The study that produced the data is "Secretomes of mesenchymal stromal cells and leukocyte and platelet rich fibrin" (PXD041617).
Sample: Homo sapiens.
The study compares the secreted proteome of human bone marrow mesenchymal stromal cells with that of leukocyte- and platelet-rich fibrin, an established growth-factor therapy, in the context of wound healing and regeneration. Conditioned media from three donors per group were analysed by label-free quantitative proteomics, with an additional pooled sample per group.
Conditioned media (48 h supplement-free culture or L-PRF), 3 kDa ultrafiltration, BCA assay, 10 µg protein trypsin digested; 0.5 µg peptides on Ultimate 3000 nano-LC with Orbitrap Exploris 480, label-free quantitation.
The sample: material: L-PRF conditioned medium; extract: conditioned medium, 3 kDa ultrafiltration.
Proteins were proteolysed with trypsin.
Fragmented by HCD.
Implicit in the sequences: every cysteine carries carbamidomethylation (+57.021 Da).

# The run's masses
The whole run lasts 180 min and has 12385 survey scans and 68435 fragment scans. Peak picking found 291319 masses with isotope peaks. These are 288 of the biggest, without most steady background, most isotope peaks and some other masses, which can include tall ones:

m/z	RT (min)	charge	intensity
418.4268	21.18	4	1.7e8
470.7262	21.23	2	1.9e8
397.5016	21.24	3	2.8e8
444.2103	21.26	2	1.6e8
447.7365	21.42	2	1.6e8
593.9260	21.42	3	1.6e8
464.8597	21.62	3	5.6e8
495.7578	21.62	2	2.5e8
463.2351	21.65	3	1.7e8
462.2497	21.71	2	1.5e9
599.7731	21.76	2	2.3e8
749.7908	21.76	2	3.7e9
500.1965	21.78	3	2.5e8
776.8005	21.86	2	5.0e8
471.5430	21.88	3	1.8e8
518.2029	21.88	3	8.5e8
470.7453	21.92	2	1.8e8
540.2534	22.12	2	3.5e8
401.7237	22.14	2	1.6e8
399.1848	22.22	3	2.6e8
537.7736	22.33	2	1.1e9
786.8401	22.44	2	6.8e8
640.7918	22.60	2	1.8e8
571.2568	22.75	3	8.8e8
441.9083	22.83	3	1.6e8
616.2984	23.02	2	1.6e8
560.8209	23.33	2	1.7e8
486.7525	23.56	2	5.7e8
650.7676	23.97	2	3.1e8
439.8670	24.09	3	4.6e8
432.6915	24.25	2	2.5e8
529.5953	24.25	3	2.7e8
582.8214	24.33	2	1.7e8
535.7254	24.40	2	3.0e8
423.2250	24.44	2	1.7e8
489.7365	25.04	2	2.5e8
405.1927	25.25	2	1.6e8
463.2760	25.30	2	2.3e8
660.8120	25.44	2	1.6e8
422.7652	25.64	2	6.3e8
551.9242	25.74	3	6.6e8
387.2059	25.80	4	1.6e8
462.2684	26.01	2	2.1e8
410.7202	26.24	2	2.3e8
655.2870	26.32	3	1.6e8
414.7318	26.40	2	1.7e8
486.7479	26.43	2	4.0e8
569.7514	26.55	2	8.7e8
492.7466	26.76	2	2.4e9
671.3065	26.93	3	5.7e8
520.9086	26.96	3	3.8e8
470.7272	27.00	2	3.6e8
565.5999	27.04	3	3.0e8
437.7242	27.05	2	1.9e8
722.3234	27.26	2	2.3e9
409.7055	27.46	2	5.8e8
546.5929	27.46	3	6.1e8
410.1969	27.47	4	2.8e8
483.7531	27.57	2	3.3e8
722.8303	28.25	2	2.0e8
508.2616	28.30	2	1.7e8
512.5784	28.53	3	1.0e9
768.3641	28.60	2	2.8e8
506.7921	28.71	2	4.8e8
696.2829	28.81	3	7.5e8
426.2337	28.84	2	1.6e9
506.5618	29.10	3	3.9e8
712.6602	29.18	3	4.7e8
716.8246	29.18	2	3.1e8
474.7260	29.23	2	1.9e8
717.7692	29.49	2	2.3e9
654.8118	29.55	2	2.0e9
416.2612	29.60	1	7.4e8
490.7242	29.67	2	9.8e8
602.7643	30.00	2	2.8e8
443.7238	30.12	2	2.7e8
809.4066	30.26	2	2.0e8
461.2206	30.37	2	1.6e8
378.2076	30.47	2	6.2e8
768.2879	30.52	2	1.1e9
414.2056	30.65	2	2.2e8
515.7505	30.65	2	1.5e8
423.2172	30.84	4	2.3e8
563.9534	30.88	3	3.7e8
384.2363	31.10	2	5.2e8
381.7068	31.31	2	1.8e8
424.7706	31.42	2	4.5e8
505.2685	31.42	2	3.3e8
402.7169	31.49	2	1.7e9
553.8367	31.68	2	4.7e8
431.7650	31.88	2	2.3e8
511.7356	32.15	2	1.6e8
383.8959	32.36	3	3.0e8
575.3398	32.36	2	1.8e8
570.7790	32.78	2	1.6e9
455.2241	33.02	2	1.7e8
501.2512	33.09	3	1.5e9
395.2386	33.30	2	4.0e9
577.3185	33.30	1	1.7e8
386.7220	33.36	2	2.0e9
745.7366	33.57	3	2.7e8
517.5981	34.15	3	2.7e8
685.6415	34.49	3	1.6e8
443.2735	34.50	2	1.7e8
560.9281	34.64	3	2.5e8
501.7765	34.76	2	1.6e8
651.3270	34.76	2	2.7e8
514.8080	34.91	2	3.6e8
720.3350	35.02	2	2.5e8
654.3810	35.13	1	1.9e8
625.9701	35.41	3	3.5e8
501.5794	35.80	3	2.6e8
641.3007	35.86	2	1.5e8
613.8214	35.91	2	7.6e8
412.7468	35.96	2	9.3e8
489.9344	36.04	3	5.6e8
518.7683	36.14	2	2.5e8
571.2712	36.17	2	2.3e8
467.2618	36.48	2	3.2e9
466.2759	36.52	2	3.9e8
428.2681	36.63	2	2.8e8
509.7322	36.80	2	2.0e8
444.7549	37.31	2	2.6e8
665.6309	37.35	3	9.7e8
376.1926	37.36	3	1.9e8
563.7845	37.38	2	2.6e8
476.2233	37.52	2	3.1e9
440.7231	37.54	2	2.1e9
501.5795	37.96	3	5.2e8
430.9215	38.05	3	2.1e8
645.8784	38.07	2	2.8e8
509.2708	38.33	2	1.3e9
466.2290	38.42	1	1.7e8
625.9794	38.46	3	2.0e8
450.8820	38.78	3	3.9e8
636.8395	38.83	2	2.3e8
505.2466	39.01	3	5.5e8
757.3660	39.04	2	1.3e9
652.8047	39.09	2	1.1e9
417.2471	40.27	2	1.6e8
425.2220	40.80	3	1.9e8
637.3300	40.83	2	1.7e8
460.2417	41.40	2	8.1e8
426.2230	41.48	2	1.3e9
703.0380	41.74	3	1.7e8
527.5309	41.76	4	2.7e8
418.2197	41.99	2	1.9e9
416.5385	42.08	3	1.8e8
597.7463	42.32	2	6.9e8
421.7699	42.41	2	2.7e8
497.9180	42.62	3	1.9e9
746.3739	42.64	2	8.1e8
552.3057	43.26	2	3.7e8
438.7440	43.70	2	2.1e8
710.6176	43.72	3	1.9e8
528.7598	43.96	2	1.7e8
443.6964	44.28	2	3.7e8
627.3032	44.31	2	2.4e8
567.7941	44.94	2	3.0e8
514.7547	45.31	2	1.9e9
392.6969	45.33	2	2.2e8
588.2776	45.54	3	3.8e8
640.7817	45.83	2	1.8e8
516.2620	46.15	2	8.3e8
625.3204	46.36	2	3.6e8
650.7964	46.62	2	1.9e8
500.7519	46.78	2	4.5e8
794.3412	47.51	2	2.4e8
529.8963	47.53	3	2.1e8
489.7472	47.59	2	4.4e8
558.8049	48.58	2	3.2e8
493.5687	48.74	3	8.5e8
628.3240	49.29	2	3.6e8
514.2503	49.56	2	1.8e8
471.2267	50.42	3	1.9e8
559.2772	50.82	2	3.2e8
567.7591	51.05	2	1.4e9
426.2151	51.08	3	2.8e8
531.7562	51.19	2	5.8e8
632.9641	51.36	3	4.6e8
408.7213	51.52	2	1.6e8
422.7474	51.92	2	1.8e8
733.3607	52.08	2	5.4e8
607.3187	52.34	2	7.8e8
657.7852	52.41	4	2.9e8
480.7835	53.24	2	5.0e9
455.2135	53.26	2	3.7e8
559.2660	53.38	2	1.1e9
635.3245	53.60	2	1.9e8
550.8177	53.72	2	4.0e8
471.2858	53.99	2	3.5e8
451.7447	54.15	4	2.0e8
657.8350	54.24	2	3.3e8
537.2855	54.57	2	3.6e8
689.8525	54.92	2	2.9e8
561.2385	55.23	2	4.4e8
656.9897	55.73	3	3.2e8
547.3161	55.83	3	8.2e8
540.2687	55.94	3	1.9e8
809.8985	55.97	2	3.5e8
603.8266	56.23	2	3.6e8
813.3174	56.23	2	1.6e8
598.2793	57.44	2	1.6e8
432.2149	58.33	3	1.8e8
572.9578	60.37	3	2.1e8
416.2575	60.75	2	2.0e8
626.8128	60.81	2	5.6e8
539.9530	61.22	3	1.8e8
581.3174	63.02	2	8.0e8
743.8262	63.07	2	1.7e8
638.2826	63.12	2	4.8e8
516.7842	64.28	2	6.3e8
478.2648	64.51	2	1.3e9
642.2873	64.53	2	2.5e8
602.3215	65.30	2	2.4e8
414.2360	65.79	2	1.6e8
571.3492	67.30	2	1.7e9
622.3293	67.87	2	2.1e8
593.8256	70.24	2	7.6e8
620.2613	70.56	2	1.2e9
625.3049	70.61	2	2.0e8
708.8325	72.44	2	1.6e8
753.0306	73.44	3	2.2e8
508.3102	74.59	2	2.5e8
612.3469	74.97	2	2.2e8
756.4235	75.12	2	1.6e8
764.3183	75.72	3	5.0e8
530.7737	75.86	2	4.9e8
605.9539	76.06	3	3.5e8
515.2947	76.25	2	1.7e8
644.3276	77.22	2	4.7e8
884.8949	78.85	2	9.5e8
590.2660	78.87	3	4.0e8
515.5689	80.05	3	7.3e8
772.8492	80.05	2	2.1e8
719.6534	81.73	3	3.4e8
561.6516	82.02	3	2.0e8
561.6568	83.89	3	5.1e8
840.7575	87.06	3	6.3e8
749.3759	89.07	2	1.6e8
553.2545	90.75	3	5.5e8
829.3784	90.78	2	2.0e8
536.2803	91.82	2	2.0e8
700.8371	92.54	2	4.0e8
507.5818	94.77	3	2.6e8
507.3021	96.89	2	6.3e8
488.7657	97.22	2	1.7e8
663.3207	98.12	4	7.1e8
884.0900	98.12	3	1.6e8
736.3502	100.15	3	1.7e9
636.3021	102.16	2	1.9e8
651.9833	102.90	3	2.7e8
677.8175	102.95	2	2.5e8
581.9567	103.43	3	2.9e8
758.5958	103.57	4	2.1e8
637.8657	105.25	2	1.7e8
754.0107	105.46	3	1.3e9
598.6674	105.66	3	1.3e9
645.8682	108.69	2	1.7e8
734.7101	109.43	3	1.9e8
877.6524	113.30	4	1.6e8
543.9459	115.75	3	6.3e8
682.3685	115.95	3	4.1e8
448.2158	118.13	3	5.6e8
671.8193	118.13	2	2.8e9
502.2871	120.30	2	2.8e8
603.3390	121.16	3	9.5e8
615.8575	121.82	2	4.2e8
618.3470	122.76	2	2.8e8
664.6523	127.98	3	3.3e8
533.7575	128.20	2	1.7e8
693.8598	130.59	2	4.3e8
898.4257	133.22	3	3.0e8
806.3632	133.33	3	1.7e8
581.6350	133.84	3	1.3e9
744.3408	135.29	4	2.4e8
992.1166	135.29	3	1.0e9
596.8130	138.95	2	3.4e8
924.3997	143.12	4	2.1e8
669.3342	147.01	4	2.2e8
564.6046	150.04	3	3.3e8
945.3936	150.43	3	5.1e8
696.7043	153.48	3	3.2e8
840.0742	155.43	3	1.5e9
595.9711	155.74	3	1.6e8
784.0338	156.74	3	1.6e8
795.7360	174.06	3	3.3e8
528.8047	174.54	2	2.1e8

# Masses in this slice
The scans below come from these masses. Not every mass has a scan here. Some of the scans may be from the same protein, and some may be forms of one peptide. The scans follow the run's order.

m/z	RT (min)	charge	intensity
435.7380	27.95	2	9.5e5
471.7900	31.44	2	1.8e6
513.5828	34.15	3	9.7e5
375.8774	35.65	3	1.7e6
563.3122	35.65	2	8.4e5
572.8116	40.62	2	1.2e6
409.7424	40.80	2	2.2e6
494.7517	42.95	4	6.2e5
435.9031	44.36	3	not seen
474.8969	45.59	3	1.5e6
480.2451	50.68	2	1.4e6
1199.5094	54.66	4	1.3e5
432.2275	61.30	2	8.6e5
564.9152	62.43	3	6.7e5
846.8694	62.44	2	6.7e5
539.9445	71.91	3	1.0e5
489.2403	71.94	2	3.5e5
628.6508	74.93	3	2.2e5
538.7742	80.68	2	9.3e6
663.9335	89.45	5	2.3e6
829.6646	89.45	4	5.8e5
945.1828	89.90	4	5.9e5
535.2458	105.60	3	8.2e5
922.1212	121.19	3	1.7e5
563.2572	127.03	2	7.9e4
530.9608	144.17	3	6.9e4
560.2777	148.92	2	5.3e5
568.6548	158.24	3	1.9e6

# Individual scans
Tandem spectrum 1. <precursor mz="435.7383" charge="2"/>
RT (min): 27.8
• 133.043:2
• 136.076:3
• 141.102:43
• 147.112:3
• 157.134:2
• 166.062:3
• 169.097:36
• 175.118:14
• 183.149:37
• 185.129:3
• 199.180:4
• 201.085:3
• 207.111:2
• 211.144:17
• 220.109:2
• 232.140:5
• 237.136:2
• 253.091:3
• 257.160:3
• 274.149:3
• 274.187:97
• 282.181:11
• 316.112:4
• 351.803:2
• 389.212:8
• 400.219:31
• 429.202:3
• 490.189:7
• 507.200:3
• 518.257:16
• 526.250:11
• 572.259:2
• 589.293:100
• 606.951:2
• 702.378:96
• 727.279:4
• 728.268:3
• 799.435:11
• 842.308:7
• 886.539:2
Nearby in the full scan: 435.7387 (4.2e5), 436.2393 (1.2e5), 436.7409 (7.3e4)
Proposed sequence: APLAEDVR
Match confidence: very strong, 99%
Fragment assignments:
141.102 a2
157.134 internal-LA-CO
169.097 b2
175.118 y1
183.149 internal-PL-CO
185.129 internal-LA
201.085 internal-AE
211.144 internal-PL
257.160 y2-NH3
274.187 y2
282.181 b3
316.112 internal-AED
389.212 y3
400.219 y7²⁺
518.257 y4
526.250 internal-PLAED
589.293 y5
702.378 y6
799.435 y7

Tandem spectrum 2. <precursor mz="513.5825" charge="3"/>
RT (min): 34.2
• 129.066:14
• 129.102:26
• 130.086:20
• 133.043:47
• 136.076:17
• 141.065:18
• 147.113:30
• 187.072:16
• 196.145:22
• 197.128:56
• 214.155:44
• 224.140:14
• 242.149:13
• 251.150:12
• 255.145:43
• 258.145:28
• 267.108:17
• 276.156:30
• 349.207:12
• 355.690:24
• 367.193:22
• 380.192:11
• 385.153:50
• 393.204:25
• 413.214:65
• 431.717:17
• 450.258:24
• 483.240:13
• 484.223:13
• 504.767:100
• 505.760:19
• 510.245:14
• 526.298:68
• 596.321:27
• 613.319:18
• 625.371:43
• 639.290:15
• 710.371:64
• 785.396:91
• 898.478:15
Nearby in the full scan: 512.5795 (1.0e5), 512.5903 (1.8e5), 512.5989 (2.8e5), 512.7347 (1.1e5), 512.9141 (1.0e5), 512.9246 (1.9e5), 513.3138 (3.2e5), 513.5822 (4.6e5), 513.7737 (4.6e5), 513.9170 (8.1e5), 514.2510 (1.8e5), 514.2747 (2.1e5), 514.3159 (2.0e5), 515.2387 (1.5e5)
Proposed sequence: ADINTQADPYTTTK
Match confidence: strong, 90%
Fragment assignments:
129.102 y1-H2O
130.086 y1-NH3
136.076 imm(Y)
147.113 y1
187.072 b2
349.207 y3
355.690 y6²⁺
450.258 y4
613.319 y5
710.371 y6

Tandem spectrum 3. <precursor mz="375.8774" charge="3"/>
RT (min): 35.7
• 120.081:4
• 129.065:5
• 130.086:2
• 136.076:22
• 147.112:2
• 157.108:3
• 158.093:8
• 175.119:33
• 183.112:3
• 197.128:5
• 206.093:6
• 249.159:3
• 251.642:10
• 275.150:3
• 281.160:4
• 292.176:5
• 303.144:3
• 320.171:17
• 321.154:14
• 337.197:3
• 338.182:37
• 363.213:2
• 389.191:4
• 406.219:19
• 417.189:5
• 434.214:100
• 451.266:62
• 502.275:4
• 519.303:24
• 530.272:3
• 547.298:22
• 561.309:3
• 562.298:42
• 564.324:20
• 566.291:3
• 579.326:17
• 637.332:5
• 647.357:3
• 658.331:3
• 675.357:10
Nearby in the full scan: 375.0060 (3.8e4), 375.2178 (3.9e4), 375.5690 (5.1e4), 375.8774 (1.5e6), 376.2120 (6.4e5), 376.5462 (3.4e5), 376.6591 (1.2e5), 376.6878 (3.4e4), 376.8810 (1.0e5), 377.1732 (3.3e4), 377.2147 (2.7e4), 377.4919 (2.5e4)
Proposed sequence: RYNLQIYR
Match confidence: very strong, 99%
Fragment assignments:
136.076 imm(Y)
157.108 y1-H2O
158.093 y1-NH3
175.119 y1
292.176 a2
303.144 b2-NH3
320.171 b2
321.154 y2-NH3
338.182 y2
406.219 a3
417.189 b3-NH3
434.214 b3
451.266 y3
519.303 a4
530.272 b4-NH3
547.298 b4
562.298 y4-NH3
579.326 y4
647.357 a5
658.331 b5-NH3
675.357 b5

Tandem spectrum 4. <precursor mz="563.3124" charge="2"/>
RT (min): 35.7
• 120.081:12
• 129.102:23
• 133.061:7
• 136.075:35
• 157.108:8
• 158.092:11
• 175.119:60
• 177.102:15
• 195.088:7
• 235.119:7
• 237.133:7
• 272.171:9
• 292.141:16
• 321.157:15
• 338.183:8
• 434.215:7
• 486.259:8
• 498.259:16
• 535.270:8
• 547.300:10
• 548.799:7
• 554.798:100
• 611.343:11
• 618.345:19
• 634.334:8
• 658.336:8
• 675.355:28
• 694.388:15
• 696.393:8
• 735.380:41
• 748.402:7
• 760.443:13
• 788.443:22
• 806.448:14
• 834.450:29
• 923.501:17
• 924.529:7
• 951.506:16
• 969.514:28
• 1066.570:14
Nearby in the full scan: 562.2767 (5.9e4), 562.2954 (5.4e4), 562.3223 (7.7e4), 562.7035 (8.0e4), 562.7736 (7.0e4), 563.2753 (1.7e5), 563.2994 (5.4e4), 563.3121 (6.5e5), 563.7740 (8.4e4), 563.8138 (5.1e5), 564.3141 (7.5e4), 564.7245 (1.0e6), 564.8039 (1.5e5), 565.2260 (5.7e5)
Same neutral mass as scan 3, in a different charge state and at about the same time. Shared peaks include scan 3's b3, b4, b5, y1 and y2.
Proposed sequence: RYNLQIYR
Match confidence: very strong, 99%
Fragment assignments:
136.075 imm(Y)
157.108 y1-H2O
158.092 y1-NH3
175.119 y1
321.157 y2-NH3
338.183 y2
434.215 b3
547.300 b4
554.798 prec-NH3²⁺
658.336 b5-NH3
675.355 b5
760.443 a6
788.443 b6
806.448 y6
951.506 b7
969.514 y7

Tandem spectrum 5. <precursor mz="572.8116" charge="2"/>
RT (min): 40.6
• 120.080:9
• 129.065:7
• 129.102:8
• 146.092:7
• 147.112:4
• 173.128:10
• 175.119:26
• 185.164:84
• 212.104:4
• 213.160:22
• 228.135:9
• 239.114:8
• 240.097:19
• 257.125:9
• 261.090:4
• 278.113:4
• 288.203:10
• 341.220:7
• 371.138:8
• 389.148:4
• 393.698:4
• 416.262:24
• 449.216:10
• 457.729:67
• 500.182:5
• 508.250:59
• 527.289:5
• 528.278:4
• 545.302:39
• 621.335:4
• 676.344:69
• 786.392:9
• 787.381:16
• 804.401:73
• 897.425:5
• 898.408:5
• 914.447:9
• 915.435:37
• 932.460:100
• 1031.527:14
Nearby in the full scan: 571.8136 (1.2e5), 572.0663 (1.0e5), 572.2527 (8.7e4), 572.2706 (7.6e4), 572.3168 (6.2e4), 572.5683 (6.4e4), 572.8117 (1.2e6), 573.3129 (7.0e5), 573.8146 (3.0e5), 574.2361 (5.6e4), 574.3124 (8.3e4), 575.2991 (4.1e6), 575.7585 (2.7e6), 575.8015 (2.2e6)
Proposed sequence: LVQQMEQLR
Match confidence: very strong, 99%
Fragment assignments:
175.119 y1
185.164 a2
213.160 b2
228.135 internal-VQ
257.125 internal-QQ
261.090 internal-ME
288.203 y2
341.220 b3
371.138 internal-QME-H2O
389.148 internal-QME
393.698 y6-H2O²⁺
416.262 y3
457.729 y7-H2O²⁺
527.289 y4-H2O
528.278 y4-NH3
545.302 y4
676.344 y5
786.392 y6-H2O
787.381 y6-NH3
804.401 y6
914.447 y7-H2O
915.435 y7-NH3
932.460 y7
1031.527 y8

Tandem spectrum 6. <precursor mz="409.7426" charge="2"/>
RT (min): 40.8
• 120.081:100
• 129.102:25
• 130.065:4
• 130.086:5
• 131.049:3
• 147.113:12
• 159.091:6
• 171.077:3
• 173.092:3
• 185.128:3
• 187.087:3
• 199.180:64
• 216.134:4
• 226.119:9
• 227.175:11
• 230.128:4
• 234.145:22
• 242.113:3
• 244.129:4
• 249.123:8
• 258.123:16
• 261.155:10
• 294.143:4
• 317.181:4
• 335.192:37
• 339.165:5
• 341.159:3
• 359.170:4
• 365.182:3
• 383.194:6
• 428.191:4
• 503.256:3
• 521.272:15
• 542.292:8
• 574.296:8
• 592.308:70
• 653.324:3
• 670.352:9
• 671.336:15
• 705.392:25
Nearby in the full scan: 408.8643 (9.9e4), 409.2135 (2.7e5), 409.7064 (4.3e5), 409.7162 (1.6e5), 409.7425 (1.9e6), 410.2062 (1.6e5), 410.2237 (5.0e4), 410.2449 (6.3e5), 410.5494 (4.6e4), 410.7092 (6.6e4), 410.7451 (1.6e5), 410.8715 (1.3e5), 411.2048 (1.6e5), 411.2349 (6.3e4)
Proposed sequence: IIAWTSK
Match confidence: very strong, 99%
Fragment assignments:
129.102 y1-H2O
130.086 y1-NH3
147.113 y1
159.091 imm(W)
185.128 internal-IA
199.180 a2
216.134 y2-H2O
227.175 b2
230.128 internal-AW-CO
234.145 y2
258.123 internal-AW
317.181 y3-H2O
335.192 y3
341.159 internal-AWT-H2O
359.170 internal-AWT
503.256 y4-H2O
521.272 y4
574.296 y5-H2O
592.308 y5
705.392 y6

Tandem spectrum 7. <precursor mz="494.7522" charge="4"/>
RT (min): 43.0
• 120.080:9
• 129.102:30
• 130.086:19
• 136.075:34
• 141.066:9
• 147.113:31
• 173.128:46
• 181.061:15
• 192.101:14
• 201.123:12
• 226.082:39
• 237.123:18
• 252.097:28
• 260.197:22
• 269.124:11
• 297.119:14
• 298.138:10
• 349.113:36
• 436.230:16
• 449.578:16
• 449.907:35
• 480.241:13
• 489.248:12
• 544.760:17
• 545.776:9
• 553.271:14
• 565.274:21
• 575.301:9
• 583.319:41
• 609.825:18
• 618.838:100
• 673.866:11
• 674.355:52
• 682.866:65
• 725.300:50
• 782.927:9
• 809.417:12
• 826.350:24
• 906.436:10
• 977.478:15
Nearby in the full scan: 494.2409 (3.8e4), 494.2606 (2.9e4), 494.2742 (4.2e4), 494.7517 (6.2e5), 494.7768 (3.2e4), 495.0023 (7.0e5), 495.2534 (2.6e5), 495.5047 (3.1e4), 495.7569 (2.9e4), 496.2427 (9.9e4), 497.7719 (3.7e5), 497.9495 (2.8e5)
Proposed sequence: (-18.01)-ENADSLQASLRPHADELK
Match confidence: moderate, 70%
Next best: another sequence or form - very weak, 30%
Fragment assignments:
129.102 y1-H2O
130.086 y1-NH3
147.113 y1
173.128 internal-SL-CO
201.123 internal-SL
226.082 b2
260.197 y2
269.124 a3
297.119 b3
575.301 y5
583.319 y10²⁺
618.838 y11²⁺
673.866 y12-H2O²⁺
674.355 y12-NH3²⁺
682.866 y12²⁺
782.927 y14²⁺
809.417 y7
906.436 b17-H2O²⁺

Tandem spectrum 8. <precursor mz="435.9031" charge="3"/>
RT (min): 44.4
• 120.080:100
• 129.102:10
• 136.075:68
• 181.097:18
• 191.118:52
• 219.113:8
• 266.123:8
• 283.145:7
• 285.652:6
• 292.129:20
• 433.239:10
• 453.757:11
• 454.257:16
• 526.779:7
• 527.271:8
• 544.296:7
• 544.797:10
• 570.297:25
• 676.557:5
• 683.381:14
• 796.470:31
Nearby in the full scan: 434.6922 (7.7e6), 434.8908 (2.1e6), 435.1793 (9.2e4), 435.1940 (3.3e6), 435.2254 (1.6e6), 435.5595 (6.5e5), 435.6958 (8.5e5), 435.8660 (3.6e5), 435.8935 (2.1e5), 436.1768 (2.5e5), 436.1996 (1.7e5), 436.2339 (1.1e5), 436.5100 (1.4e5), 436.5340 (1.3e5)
Proposed sequence: AFYQLIHQGTK
Match confidence: very strong, 99%
Fragment assignments:
120.080 imm(F)
129.102 y1-H2O
136.075 imm(Y)
191.118 a2
219.113 b2
266.123 internal-HQ
285.652 y5²⁺
292.129 internal-YQ
433.239 y4
453.757 y8-H2O²⁺
454.257 y8-NH3²⁺
544.296 y9²⁺
570.297 y5
683.381 y6
796.470 y7

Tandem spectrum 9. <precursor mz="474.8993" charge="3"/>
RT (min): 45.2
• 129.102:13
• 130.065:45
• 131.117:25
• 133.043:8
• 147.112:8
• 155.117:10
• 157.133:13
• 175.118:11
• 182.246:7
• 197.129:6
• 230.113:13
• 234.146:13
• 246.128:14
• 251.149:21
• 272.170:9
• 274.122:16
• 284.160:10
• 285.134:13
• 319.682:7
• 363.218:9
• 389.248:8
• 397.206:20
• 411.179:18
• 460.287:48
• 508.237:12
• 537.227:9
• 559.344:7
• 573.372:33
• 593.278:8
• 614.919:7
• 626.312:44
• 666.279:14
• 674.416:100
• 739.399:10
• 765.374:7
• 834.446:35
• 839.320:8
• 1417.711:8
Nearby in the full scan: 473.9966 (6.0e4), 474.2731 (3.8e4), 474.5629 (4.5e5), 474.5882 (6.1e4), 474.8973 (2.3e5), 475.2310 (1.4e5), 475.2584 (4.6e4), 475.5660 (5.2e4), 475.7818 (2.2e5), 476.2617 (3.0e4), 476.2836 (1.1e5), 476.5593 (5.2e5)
Proposed sequence: LHCWSLTQYSK
Match confidence: very strong, 99%
Fragment assignments:
129.102 y1-H2O
133.043 imm(C(cam))
147.112 y1
234.146 y2
251.149 b2
397.206 y3
411.179 b3
508.237 y4-NH3
626.312 y5
666.279 b5-H2O
739.399 y6

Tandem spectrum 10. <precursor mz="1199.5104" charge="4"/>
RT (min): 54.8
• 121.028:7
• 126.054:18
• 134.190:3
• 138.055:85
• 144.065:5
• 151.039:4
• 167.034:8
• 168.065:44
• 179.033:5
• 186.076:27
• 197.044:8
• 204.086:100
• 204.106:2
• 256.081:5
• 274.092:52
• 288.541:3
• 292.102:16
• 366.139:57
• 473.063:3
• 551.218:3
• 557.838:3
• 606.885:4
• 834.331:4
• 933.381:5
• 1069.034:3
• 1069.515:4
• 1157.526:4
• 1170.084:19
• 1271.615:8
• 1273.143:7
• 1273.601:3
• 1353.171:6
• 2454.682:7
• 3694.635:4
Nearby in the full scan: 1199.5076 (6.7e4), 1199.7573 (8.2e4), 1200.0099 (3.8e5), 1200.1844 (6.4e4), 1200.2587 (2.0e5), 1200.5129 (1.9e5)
Proposed sequence: none found

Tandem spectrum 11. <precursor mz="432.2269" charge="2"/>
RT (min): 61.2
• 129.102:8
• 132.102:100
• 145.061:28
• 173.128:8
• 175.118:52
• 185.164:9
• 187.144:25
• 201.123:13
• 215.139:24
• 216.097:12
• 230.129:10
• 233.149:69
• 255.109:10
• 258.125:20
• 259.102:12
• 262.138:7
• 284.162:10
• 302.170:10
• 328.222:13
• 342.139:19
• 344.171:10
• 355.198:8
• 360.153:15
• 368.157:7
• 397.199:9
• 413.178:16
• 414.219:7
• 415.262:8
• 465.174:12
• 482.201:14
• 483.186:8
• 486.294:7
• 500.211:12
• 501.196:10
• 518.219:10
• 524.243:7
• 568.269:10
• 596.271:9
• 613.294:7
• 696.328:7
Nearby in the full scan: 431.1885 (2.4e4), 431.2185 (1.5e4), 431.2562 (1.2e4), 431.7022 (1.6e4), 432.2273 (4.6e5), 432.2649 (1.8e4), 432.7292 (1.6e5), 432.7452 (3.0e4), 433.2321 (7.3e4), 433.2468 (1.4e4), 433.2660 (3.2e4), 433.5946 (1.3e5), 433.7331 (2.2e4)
Proposed sequence: SGNTASLTI
Match confidence: very strong, 99%
Fragment assignments:
132.102 y1
145.061 b2
173.128 internal-SL-CO
201.123 internal-SL
215.139 y2-H2O
216.097 internal-NT
233.149 y2
259.102 b3
284.162 internal-SLT-H2O
302.170 internal-SLT
328.222 y3-H2O
342.139 b4-H2O
360.153 b4
413.178 b5-H2O
486.294 y5-H2O
500.211 b6-H2O
501.196 b6-NH3
518.219 b6
613.294 b7-H2O

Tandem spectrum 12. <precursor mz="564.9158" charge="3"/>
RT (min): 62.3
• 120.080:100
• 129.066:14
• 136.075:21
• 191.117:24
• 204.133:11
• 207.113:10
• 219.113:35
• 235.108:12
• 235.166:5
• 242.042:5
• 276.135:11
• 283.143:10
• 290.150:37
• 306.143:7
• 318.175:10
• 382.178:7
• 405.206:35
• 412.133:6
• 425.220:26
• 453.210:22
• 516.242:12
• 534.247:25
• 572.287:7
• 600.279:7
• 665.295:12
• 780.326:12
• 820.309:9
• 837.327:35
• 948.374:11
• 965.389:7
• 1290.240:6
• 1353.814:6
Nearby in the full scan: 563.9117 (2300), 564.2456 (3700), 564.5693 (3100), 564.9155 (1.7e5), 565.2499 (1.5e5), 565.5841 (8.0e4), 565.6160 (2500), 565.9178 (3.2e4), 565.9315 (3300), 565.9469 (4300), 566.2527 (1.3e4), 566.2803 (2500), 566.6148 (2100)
Proposed sequence: FAAYFQQGDMESNGK
Match confidence: very strong, 99%
Fragment assignments:
120.080 imm(F)
136.075 imm(Y)
191.117 a2
204.133 y2
207.113 internal-AY-CO
219.113 b2
235.108 internal-AY
276.135 internal-FQ
290.150 b3
306.143 internal-AAY
318.175 y3
405.206 y4
425.220 a4
453.210 b4
516.242 y5-H2O
534.247 y5
572.287 a5
600.279 b5
665.295 y6
780.326 y7
820.309 y8-NH3
837.327 y8
948.374 y9-NH3
965.389 y9

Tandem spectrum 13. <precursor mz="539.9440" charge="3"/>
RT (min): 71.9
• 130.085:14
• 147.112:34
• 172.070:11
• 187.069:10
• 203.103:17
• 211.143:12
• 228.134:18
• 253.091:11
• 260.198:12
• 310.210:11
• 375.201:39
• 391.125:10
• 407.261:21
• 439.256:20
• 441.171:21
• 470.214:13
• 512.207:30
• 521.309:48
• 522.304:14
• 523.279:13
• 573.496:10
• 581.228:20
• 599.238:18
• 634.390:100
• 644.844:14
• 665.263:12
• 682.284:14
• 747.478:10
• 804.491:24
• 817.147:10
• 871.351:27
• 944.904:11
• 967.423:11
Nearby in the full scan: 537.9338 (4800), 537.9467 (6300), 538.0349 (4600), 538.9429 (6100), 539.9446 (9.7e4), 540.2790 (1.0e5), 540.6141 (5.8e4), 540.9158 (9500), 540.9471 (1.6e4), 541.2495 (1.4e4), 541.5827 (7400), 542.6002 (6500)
Proposed sequence: TSHDASTNGLINFIK
Match confidence: very strong, 99%
Fragment assignments:
130.085 y1-NH3
147.112 y1
172.070 internal-NG
187.069 internal-DA
228.134 internal-IN
253.091 internal-HD
260.198 y2
375.201 internal-INF
407.261 y3
441.171 b4
512.207 b5
521.309 y4
581.228 b6-H2O
599.238 b6
634.390 y5
682.284 b7-H2O
747.478 y6
804.491 y7
871.351 b9
967.423 b10-NH3

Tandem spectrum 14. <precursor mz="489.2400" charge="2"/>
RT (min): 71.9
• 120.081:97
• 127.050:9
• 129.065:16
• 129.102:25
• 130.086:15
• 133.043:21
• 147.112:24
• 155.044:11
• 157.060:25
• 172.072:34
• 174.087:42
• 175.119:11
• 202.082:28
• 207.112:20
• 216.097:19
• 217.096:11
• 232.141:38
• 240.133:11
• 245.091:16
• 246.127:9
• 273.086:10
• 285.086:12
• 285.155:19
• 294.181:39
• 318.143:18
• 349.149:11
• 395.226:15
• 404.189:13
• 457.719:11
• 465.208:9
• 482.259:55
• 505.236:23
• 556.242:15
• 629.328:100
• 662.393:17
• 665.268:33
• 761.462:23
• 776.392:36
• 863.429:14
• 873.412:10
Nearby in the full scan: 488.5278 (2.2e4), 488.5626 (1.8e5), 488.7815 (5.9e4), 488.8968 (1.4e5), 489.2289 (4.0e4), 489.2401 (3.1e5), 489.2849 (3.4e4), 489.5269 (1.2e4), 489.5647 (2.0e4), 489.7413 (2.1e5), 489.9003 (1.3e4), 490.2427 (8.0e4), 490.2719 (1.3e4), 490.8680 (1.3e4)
Proposed sequence: NSFFSTFK
Match confidence: very strong, 99%
Fragment assignments:
120.081 imm(F)
129.102 y1-H2O
130.086 y1-NH3
147.112 y1
174.087 a2
202.082 b2
294.181 y2
349.149 b3
395.226 y3
482.259 y4
629.328 y5
776.392 y6
863.429 y7

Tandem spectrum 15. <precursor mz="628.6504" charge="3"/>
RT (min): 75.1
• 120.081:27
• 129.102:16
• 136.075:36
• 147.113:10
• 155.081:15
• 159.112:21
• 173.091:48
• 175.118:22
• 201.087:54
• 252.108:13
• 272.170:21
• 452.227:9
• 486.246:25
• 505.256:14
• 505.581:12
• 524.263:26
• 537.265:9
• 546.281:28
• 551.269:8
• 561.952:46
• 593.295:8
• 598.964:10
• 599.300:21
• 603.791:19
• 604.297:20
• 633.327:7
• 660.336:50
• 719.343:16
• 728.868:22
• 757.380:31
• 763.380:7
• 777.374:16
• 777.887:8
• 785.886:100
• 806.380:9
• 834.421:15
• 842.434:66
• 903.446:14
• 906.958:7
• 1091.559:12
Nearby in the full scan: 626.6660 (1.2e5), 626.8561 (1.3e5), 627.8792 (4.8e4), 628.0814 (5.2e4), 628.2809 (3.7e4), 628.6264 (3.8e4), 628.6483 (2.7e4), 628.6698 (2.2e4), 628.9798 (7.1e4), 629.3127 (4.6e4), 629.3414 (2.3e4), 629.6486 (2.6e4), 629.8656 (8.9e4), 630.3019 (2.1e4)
Proposed sequence: AELGGHLDQQVEEFRR
Match confidence: very strong, 99%
Fragment assignments:
120.081 imm(F)
173.091 a2
175.118 y1
201.087 b2
252.108 internal-GGH
452.227 b9-H2O²⁺
524.263 y13³⁺
546.281 y8²⁺
561.952 y14³⁺
603.791 y9²⁺
604.297 y9²⁺ M+1
660.336 y10²⁺
719.343 y5-NH3
728.868 y11²⁺
757.380 y12²⁺
777.374 b14²⁺
785.886 y13²⁺
842.434 y14²⁺
903.446 b9-H2O
906.958 y15²⁺
1091.559 y8

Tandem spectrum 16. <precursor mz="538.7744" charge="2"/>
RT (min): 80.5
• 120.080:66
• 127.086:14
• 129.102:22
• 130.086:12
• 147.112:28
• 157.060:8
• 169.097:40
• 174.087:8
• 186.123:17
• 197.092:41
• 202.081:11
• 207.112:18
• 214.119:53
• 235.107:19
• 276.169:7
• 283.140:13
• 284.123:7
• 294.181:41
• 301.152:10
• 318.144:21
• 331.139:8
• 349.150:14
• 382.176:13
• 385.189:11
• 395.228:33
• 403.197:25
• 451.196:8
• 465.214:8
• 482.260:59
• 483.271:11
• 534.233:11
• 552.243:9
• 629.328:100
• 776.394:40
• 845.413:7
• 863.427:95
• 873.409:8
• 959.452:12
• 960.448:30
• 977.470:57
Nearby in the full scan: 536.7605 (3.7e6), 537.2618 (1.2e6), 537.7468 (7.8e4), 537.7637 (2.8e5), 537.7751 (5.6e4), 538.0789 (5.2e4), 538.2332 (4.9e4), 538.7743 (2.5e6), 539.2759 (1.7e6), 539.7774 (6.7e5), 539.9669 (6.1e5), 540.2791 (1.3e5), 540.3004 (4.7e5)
Relative to scan 14, the neutral mass is about 99.07 Da heavier. The peaks in common include scan 14's y1, y2, y3, y4, y5, y6 and y7. Moved by the same mass: that scan's b2 to 301.152 (b3 here).
Proposed sequence: VNSFFSTFK
Match confidence: very strong, 99%
Fragment assignments:
120.080 imm(F)
129.102 y1-H2O
130.086 y1-NH3
147.112 y1
174.087 internal-NS-CO
186.123 a2
197.092 b2-NH3
202.081 internal-NS
207.112 internal-SF-CO
214.119 b2
235.107 internal-SF
276.169 y2-H2O
283.140 b3-H2O
284.123 b3-NH3
294.181 y2
301.152 b3
331.139 internal-NSF-H2O
349.150 internal-NSF
382.176 internal-SFF
395.228 y3
482.260 y4
629.328 y5
776.394 y6
845.413 y7-H2O
863.427 y7
959.452 y8-H2O
960.448 y8-NH3
977.470 y8

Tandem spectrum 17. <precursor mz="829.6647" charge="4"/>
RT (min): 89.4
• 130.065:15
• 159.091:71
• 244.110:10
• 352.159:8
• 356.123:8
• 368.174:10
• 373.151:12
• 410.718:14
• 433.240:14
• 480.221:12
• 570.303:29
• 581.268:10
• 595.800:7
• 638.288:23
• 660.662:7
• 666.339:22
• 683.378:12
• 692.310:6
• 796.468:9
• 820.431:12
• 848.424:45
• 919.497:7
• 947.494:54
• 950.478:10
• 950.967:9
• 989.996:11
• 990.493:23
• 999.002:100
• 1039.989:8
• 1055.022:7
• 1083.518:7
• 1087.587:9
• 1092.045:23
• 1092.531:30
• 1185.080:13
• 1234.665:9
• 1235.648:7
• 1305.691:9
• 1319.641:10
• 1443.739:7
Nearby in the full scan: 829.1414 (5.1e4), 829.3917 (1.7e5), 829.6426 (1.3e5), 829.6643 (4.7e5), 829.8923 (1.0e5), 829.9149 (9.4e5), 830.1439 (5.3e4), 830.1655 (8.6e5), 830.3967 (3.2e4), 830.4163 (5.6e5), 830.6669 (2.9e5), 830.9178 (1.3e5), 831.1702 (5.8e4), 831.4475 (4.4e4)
Relative to scan 8, this peptide measures about 2009.94 Da heavier. Recurring here: scan 8's y4, y5, y6 and y7.
Proposed sequence: VDHQTGPIVWGEPGTNGQHAFYQLIHQGTK
Match confidence: very strong, 99%
Fragment assignments:
159.091 imm(W)
244.110 internal-WG
352.159 b3
368.174 b7²⁺
373.151 internal-WGE
433.240 y4
480.221 b4
570.303 y5
581.268 b5
595.800 b11²⁺
638.288 b6
666.339 y18³⁺
683.378 y6
796.468 y7
820.431 a8
848.424 b8
919.497 a9
947.494 b9
950.478 y17²⁺
989.996 y18-H2O²⁺
990.493 y18-NH3²⁺
999.002 y18²⁺
1055.022 y19-NH3²⁺
1083.518 y20-NH3²⁺
1087.587 y9
1092.045 y20²⁺
1185.080 y21²⁺
1234.665 y10
1305.691 y11
1319.641 b12

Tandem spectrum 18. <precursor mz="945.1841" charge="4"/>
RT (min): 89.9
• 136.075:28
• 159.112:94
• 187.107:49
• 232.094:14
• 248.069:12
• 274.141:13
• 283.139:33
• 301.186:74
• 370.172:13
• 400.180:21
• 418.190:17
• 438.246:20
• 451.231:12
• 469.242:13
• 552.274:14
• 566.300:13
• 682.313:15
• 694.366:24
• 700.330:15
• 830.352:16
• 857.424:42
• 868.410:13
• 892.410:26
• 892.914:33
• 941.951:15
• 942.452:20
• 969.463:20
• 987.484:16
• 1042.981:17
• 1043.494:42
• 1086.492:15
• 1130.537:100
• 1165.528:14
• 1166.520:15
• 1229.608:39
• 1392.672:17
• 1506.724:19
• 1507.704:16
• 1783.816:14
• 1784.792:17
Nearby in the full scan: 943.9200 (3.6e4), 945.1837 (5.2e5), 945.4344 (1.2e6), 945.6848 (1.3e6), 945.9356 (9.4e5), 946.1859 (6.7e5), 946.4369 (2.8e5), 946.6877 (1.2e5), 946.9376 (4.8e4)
Proposed sequence: SVSGSPGQSVTISCTGTSSDVGGYNYVSWYQQHPGK
Match confidence: very strong, 99%
Fragment assignments:
136.075 imm(Y)
159.112 a2
187.107 b2
232.094 internal-SGS
248.069 internal-SC
274.141 b3
283.139 internal-PGQ
301.186 y3
370.172 internal-SPGQ
400.180 b5-H2O
418.190 b5
438.246 y4
469.242 internal-PGQSV
566.300 y5
682.313 b8-H2O
694.366 y6
700.330 b8
857.424 y7
868.410 b10-H2O
892.410 y15²⁺
892.914 y15²⁺ M+1
941.951 y16²⁺
942.452 y16²⁺ M+1
969.463 b11-H2O
987.484 b11
1042.981 y18²⁺
1043.494 y8
1086.492 y19²⁺
1130.537 y9
1165.528 y21²⁺
1229.608 y10
1392.672 y11
1506.724 y12
1783.816 y15

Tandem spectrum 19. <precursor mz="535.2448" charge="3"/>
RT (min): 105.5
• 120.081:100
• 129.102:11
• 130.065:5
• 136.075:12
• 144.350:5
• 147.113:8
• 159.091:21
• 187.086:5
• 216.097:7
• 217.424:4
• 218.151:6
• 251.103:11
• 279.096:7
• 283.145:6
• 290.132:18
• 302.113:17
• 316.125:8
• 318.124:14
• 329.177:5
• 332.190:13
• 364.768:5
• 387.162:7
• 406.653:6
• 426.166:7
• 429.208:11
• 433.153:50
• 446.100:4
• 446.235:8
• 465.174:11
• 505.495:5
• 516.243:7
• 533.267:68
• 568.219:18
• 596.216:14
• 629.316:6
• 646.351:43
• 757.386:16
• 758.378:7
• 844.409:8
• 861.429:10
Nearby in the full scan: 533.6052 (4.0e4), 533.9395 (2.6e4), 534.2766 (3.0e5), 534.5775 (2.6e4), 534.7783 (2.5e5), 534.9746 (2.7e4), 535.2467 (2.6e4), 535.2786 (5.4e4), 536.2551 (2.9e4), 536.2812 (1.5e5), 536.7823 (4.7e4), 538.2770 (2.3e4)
Proposed sequence: MWDYFSQLSNNAK
Match confidence: very strong, 99%
Fragment assignments:
120.081 imm(F)
129.102 y1-H2O
136.075 imm(Y)
147.113 y1
159.091 imm(W)
216.097 internal-SQ
218.151 y2
251.103 internal-DY-CO
279.096 internal-DY
290.132 a2
302.113 internal-WD
316.125 internal-SNN
318.124 b2
332.190 y3
387.162 internal-SNNA
426.166 internal-DYF
429.208 y4-NH3
433.153 b3
446.235 y4
465.174 internal-WDY
516.243 y5-NH3
533.267 y5
568.219 a4
596.216 b4
629.316 y6-NH3
646.351 y6
757.386 y7-NH3
844.409 y8-NH3

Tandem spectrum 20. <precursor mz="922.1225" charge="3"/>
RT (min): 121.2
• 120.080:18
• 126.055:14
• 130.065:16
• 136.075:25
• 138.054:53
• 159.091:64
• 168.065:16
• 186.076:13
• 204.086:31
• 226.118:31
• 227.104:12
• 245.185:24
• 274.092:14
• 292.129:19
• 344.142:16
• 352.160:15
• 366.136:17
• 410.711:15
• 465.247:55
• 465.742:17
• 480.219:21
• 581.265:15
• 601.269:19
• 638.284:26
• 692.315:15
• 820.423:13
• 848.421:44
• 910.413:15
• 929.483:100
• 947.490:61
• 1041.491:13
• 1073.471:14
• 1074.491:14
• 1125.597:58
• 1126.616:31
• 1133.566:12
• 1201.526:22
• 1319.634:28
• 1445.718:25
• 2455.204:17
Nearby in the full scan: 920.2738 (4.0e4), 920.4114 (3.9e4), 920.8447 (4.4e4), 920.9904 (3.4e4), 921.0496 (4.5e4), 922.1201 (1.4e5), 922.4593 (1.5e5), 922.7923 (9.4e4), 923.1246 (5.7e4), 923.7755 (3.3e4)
Compared with scan 17, the neutral mass is about 551.28 Da lighter. Recurring here: scan 17's b3, b4, b5, b6, b8, b9 and b12. Moved by the same mass: that scan's y7 to 245.185 (y2 here).
Proposed sequence: VDHQTGPIVWGEPGTNGQHAFYQLI
Match confidence: strong, 90%
Fragment assignments:
120.080 imm(F)
136.075 imm(Y)
159.091 imm(W)
245.185 y2
292.129 internal-YQ
352.160 b3
465.247 b9-H2O²⁺
465.742 b9-NH3²⁺
480.219 b4
581.265 b5
638.284 b6
820.423 a8
848.421 b8
929.483 b9-H2O
947.490 b9
1041.491 b20²⁺
1133.566 b10
1319.634 b12
1445.718 y13

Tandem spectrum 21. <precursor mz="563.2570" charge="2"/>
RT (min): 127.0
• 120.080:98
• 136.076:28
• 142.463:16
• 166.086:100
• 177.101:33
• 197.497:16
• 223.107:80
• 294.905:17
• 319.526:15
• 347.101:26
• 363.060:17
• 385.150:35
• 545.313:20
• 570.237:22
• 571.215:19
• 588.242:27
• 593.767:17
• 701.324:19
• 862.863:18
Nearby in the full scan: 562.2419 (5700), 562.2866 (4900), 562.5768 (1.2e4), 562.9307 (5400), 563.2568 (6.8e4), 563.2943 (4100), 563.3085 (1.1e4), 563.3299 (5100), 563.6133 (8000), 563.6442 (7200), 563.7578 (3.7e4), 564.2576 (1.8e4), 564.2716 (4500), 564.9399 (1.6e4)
Proposed sequence: QLCADIAMGF
Match confidence: strong, 90%
Fragment assignments:
120.080 imm(F)
166.086 y1
223.107 y2
347.101 internal-CAD
385.150 b3-NH3
570.237 b5-H2O
571.215 b5-NH3
588.242 b5
701.324 b6

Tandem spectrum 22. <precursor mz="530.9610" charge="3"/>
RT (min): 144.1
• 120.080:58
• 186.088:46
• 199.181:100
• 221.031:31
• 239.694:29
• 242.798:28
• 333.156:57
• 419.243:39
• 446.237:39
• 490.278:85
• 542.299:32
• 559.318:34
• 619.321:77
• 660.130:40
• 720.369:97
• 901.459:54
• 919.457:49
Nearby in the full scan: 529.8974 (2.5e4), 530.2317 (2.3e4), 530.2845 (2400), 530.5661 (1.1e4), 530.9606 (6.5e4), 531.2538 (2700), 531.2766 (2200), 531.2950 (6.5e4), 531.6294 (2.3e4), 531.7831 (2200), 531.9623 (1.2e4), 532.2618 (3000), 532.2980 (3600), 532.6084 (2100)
Proposed sequence: LLANFLAQTEALMR
Match confidence: strong, 90%
Fragment assignments:
120.080 imm(F)
186.088 internal-AN
199.181 a2
333.156 internal-ANF
419.243 y3
446.237 internal-LANF
490.278 y4
542.299 b5-NH3
559.318 b5
619.321 y5
720.369 y6
901.459 y8-H2O
919.457 y8

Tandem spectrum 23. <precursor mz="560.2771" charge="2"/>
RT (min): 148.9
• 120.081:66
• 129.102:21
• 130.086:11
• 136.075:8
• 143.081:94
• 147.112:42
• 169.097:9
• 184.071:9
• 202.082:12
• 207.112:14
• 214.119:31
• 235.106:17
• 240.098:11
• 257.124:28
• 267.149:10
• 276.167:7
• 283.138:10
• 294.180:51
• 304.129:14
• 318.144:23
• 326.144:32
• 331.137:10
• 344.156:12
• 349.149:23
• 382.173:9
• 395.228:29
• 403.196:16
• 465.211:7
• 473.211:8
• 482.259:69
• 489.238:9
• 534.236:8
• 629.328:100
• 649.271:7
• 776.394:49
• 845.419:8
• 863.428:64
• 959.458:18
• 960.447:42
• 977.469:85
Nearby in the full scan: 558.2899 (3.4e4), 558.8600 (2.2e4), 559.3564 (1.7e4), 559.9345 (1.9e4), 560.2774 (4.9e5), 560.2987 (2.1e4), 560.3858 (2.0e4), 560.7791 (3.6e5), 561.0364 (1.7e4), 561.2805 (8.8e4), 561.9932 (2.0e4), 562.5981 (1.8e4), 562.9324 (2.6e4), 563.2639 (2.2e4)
Relative to scan 16, this peptide measures about 43.01 Da heavier. The peaks in common include scan 16's y1, y2, y3, y4, y5, y6, y7 and y8. Shifted by that mass: that scan's b2 to 257.124, b3 to 344.156.
Proposed sequence: (+43.01)-VNSFFSTFK
Match confidence: moderate, 80%
Next best: another sequence or form - very weak, 20%
Fragment assignments:
120.081 imm(F)
129.102 y1-H2O
130.086 y1-NH3
143.081 b1
147.112 y1
184.071 internal-NS-H2O
202.082 internal-NS
207.112 internal-SF-CO
235.106 internal-SF
240.098 b2-NH3
257.124 b2
294.180 y2
326.144 b3-H2O
331.137 internal-NSF-H2O
344.156 b3
349.149 internal-NSF
382.173 internal-SFF
395.228 y3
473.211 b4-H2O
482.259 y4
489.238 y8²⁺
629.328 y5
776.394 y6
845.419 y7-H2O
863.428 y7
959.458 y8-H2O
960.447 y8-NH3
977.469 y8

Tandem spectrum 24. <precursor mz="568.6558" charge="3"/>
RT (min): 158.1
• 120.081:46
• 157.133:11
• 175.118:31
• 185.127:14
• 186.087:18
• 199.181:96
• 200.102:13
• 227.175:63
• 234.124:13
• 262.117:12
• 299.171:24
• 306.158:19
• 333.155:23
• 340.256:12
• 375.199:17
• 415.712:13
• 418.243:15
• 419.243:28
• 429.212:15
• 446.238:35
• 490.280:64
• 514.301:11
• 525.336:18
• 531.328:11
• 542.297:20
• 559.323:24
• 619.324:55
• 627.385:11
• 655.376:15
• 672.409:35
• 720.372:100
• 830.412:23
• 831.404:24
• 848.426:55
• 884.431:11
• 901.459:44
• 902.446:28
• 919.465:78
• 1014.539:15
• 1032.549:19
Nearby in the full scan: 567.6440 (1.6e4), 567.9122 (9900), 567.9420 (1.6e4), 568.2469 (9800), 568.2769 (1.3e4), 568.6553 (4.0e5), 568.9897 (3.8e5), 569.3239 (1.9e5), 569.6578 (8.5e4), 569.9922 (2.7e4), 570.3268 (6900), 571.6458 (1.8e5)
Relative to scan 22, this peptide measures about 113.08 Da heavier. Shared peaks include scan 22's y3, y4, y5, y6 and y8. Shifted by that mass: scan 22's b5 to 672.409 (b6 here).
Proposed sequence: ILLANFLAQTEALMR
Match confidence: very strong, 99%
Fragment assignments:
120.081 imm(F)
157.133 internal-LA-CO
175.118 y1
185.127 internal-LA
186.087 internal-AN
199.181 a2
200.102 internal-AQ
227.175 b2
234.124 internal-NF-CO
262.117 internal-NF
299.171 internal-LAN
306.158 y2
333.155 internal-ANF
340.256 b3
415.712 y7-H2O²⁺
419.243 y3
446.238 internal-LANF
490.280 y4
525.336 b5
619.324 y5
655.376 b6-NH3
672.409 b6
720.372 y6
830.412 y7-H2O
831.404 y7-NH3
848.426 y7
901.459 y8-H2O
902.446 y8-NH3
919.465 y8
1014.539 y9-H2O
1032.549 y9

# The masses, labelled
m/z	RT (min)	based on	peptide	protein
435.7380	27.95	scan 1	APLAEDVR	APOA4
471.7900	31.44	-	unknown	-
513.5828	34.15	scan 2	ADINTQADPYTTTK	CD84
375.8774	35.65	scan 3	RYNLQIYR	CD84
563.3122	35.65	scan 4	RYNLQIYR	CD84
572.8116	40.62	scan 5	LVQQMEQLR	APOA4
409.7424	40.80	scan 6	IIAWTSK	CD84
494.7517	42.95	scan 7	(-18.01)-ENADSLQASLRPHADELK (uncertain)	APOA4, if the peptide is right
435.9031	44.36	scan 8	AFYQLIHQGTK	GPI
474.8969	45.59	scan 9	LHCWSLTQYSK	GYG1
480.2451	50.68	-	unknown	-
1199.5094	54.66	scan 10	unknown	-
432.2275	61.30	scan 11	SGNTASLTI	IGLV2-11 (or a close relative)
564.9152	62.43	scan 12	FAAYFQQGDMESNGK	GPI
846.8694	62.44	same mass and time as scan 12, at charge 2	FAAYFQQGDMESNGK	GPI
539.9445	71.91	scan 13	TSHDASTNGLINFIK	GPI
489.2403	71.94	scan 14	NSFFSTFK	APOA4
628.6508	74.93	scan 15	AELGGHLDQQVEEFRR	APOA4
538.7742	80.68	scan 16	VNSFFSTFK	APOA4
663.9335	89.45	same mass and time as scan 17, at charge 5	VDHQTGPIVWGEPGTNGQHAFYQLIHQGTK	GPI
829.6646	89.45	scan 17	VDHQTGPIVWGEPGTNGQHAFYQLIHQGTK	GPI
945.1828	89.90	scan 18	SVSGSPGQSVTISCTGTSSDVGGYNYVSWYQQHPGK	IGLV2-11
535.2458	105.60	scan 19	MWDYFSQLSNNAK	APOA4
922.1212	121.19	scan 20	VDHQTGPIVWGEPGTNGQHAFYQLI	GPI
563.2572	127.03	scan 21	QLCADIAMGF	CD84
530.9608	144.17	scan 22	LLANFLAQTEALMR	GPI
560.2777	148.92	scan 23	(+43.01)-VNSFFSTFK (uncertain)	APOA4, if the peptide is right
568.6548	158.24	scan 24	ILLANFLAQTEALMR	GPI

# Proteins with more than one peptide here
- Scans 1, 5, 14, 15, 16 and 19: 6 peptides of Apolipoprotein A-IV (APOA4, P06727). These scans cover residues 31-43, 268-275, 290-305, 318-326 and 351-359 of its 396 residues. Scans 7 and 23 may belong here too.
- Scans 2, 3, 4, 6 and 21: 4 peptides of SLAM family member 5 (CD84, Q9UIB8). These scans cover residues 51-57, 109-130 and 210-219 of its 345 residues.
- Scans 8, 12, 13, 17, 20, 22 and 24: 7 peptides of Glucose-6-phosphate isomerase (GPI, P06744). These scans cover residues 348-362, 371-400, 424-438 and 536-550 of its 558 residues.
- Scans 11 and 18: 2 peptides of Immunoglobulin lambda variable 2-11 (IGLV2-11, P01706). These scans cover residues 28-63 and 88-96 of its 119 residues. 1 of the peptides could also come from a close relative.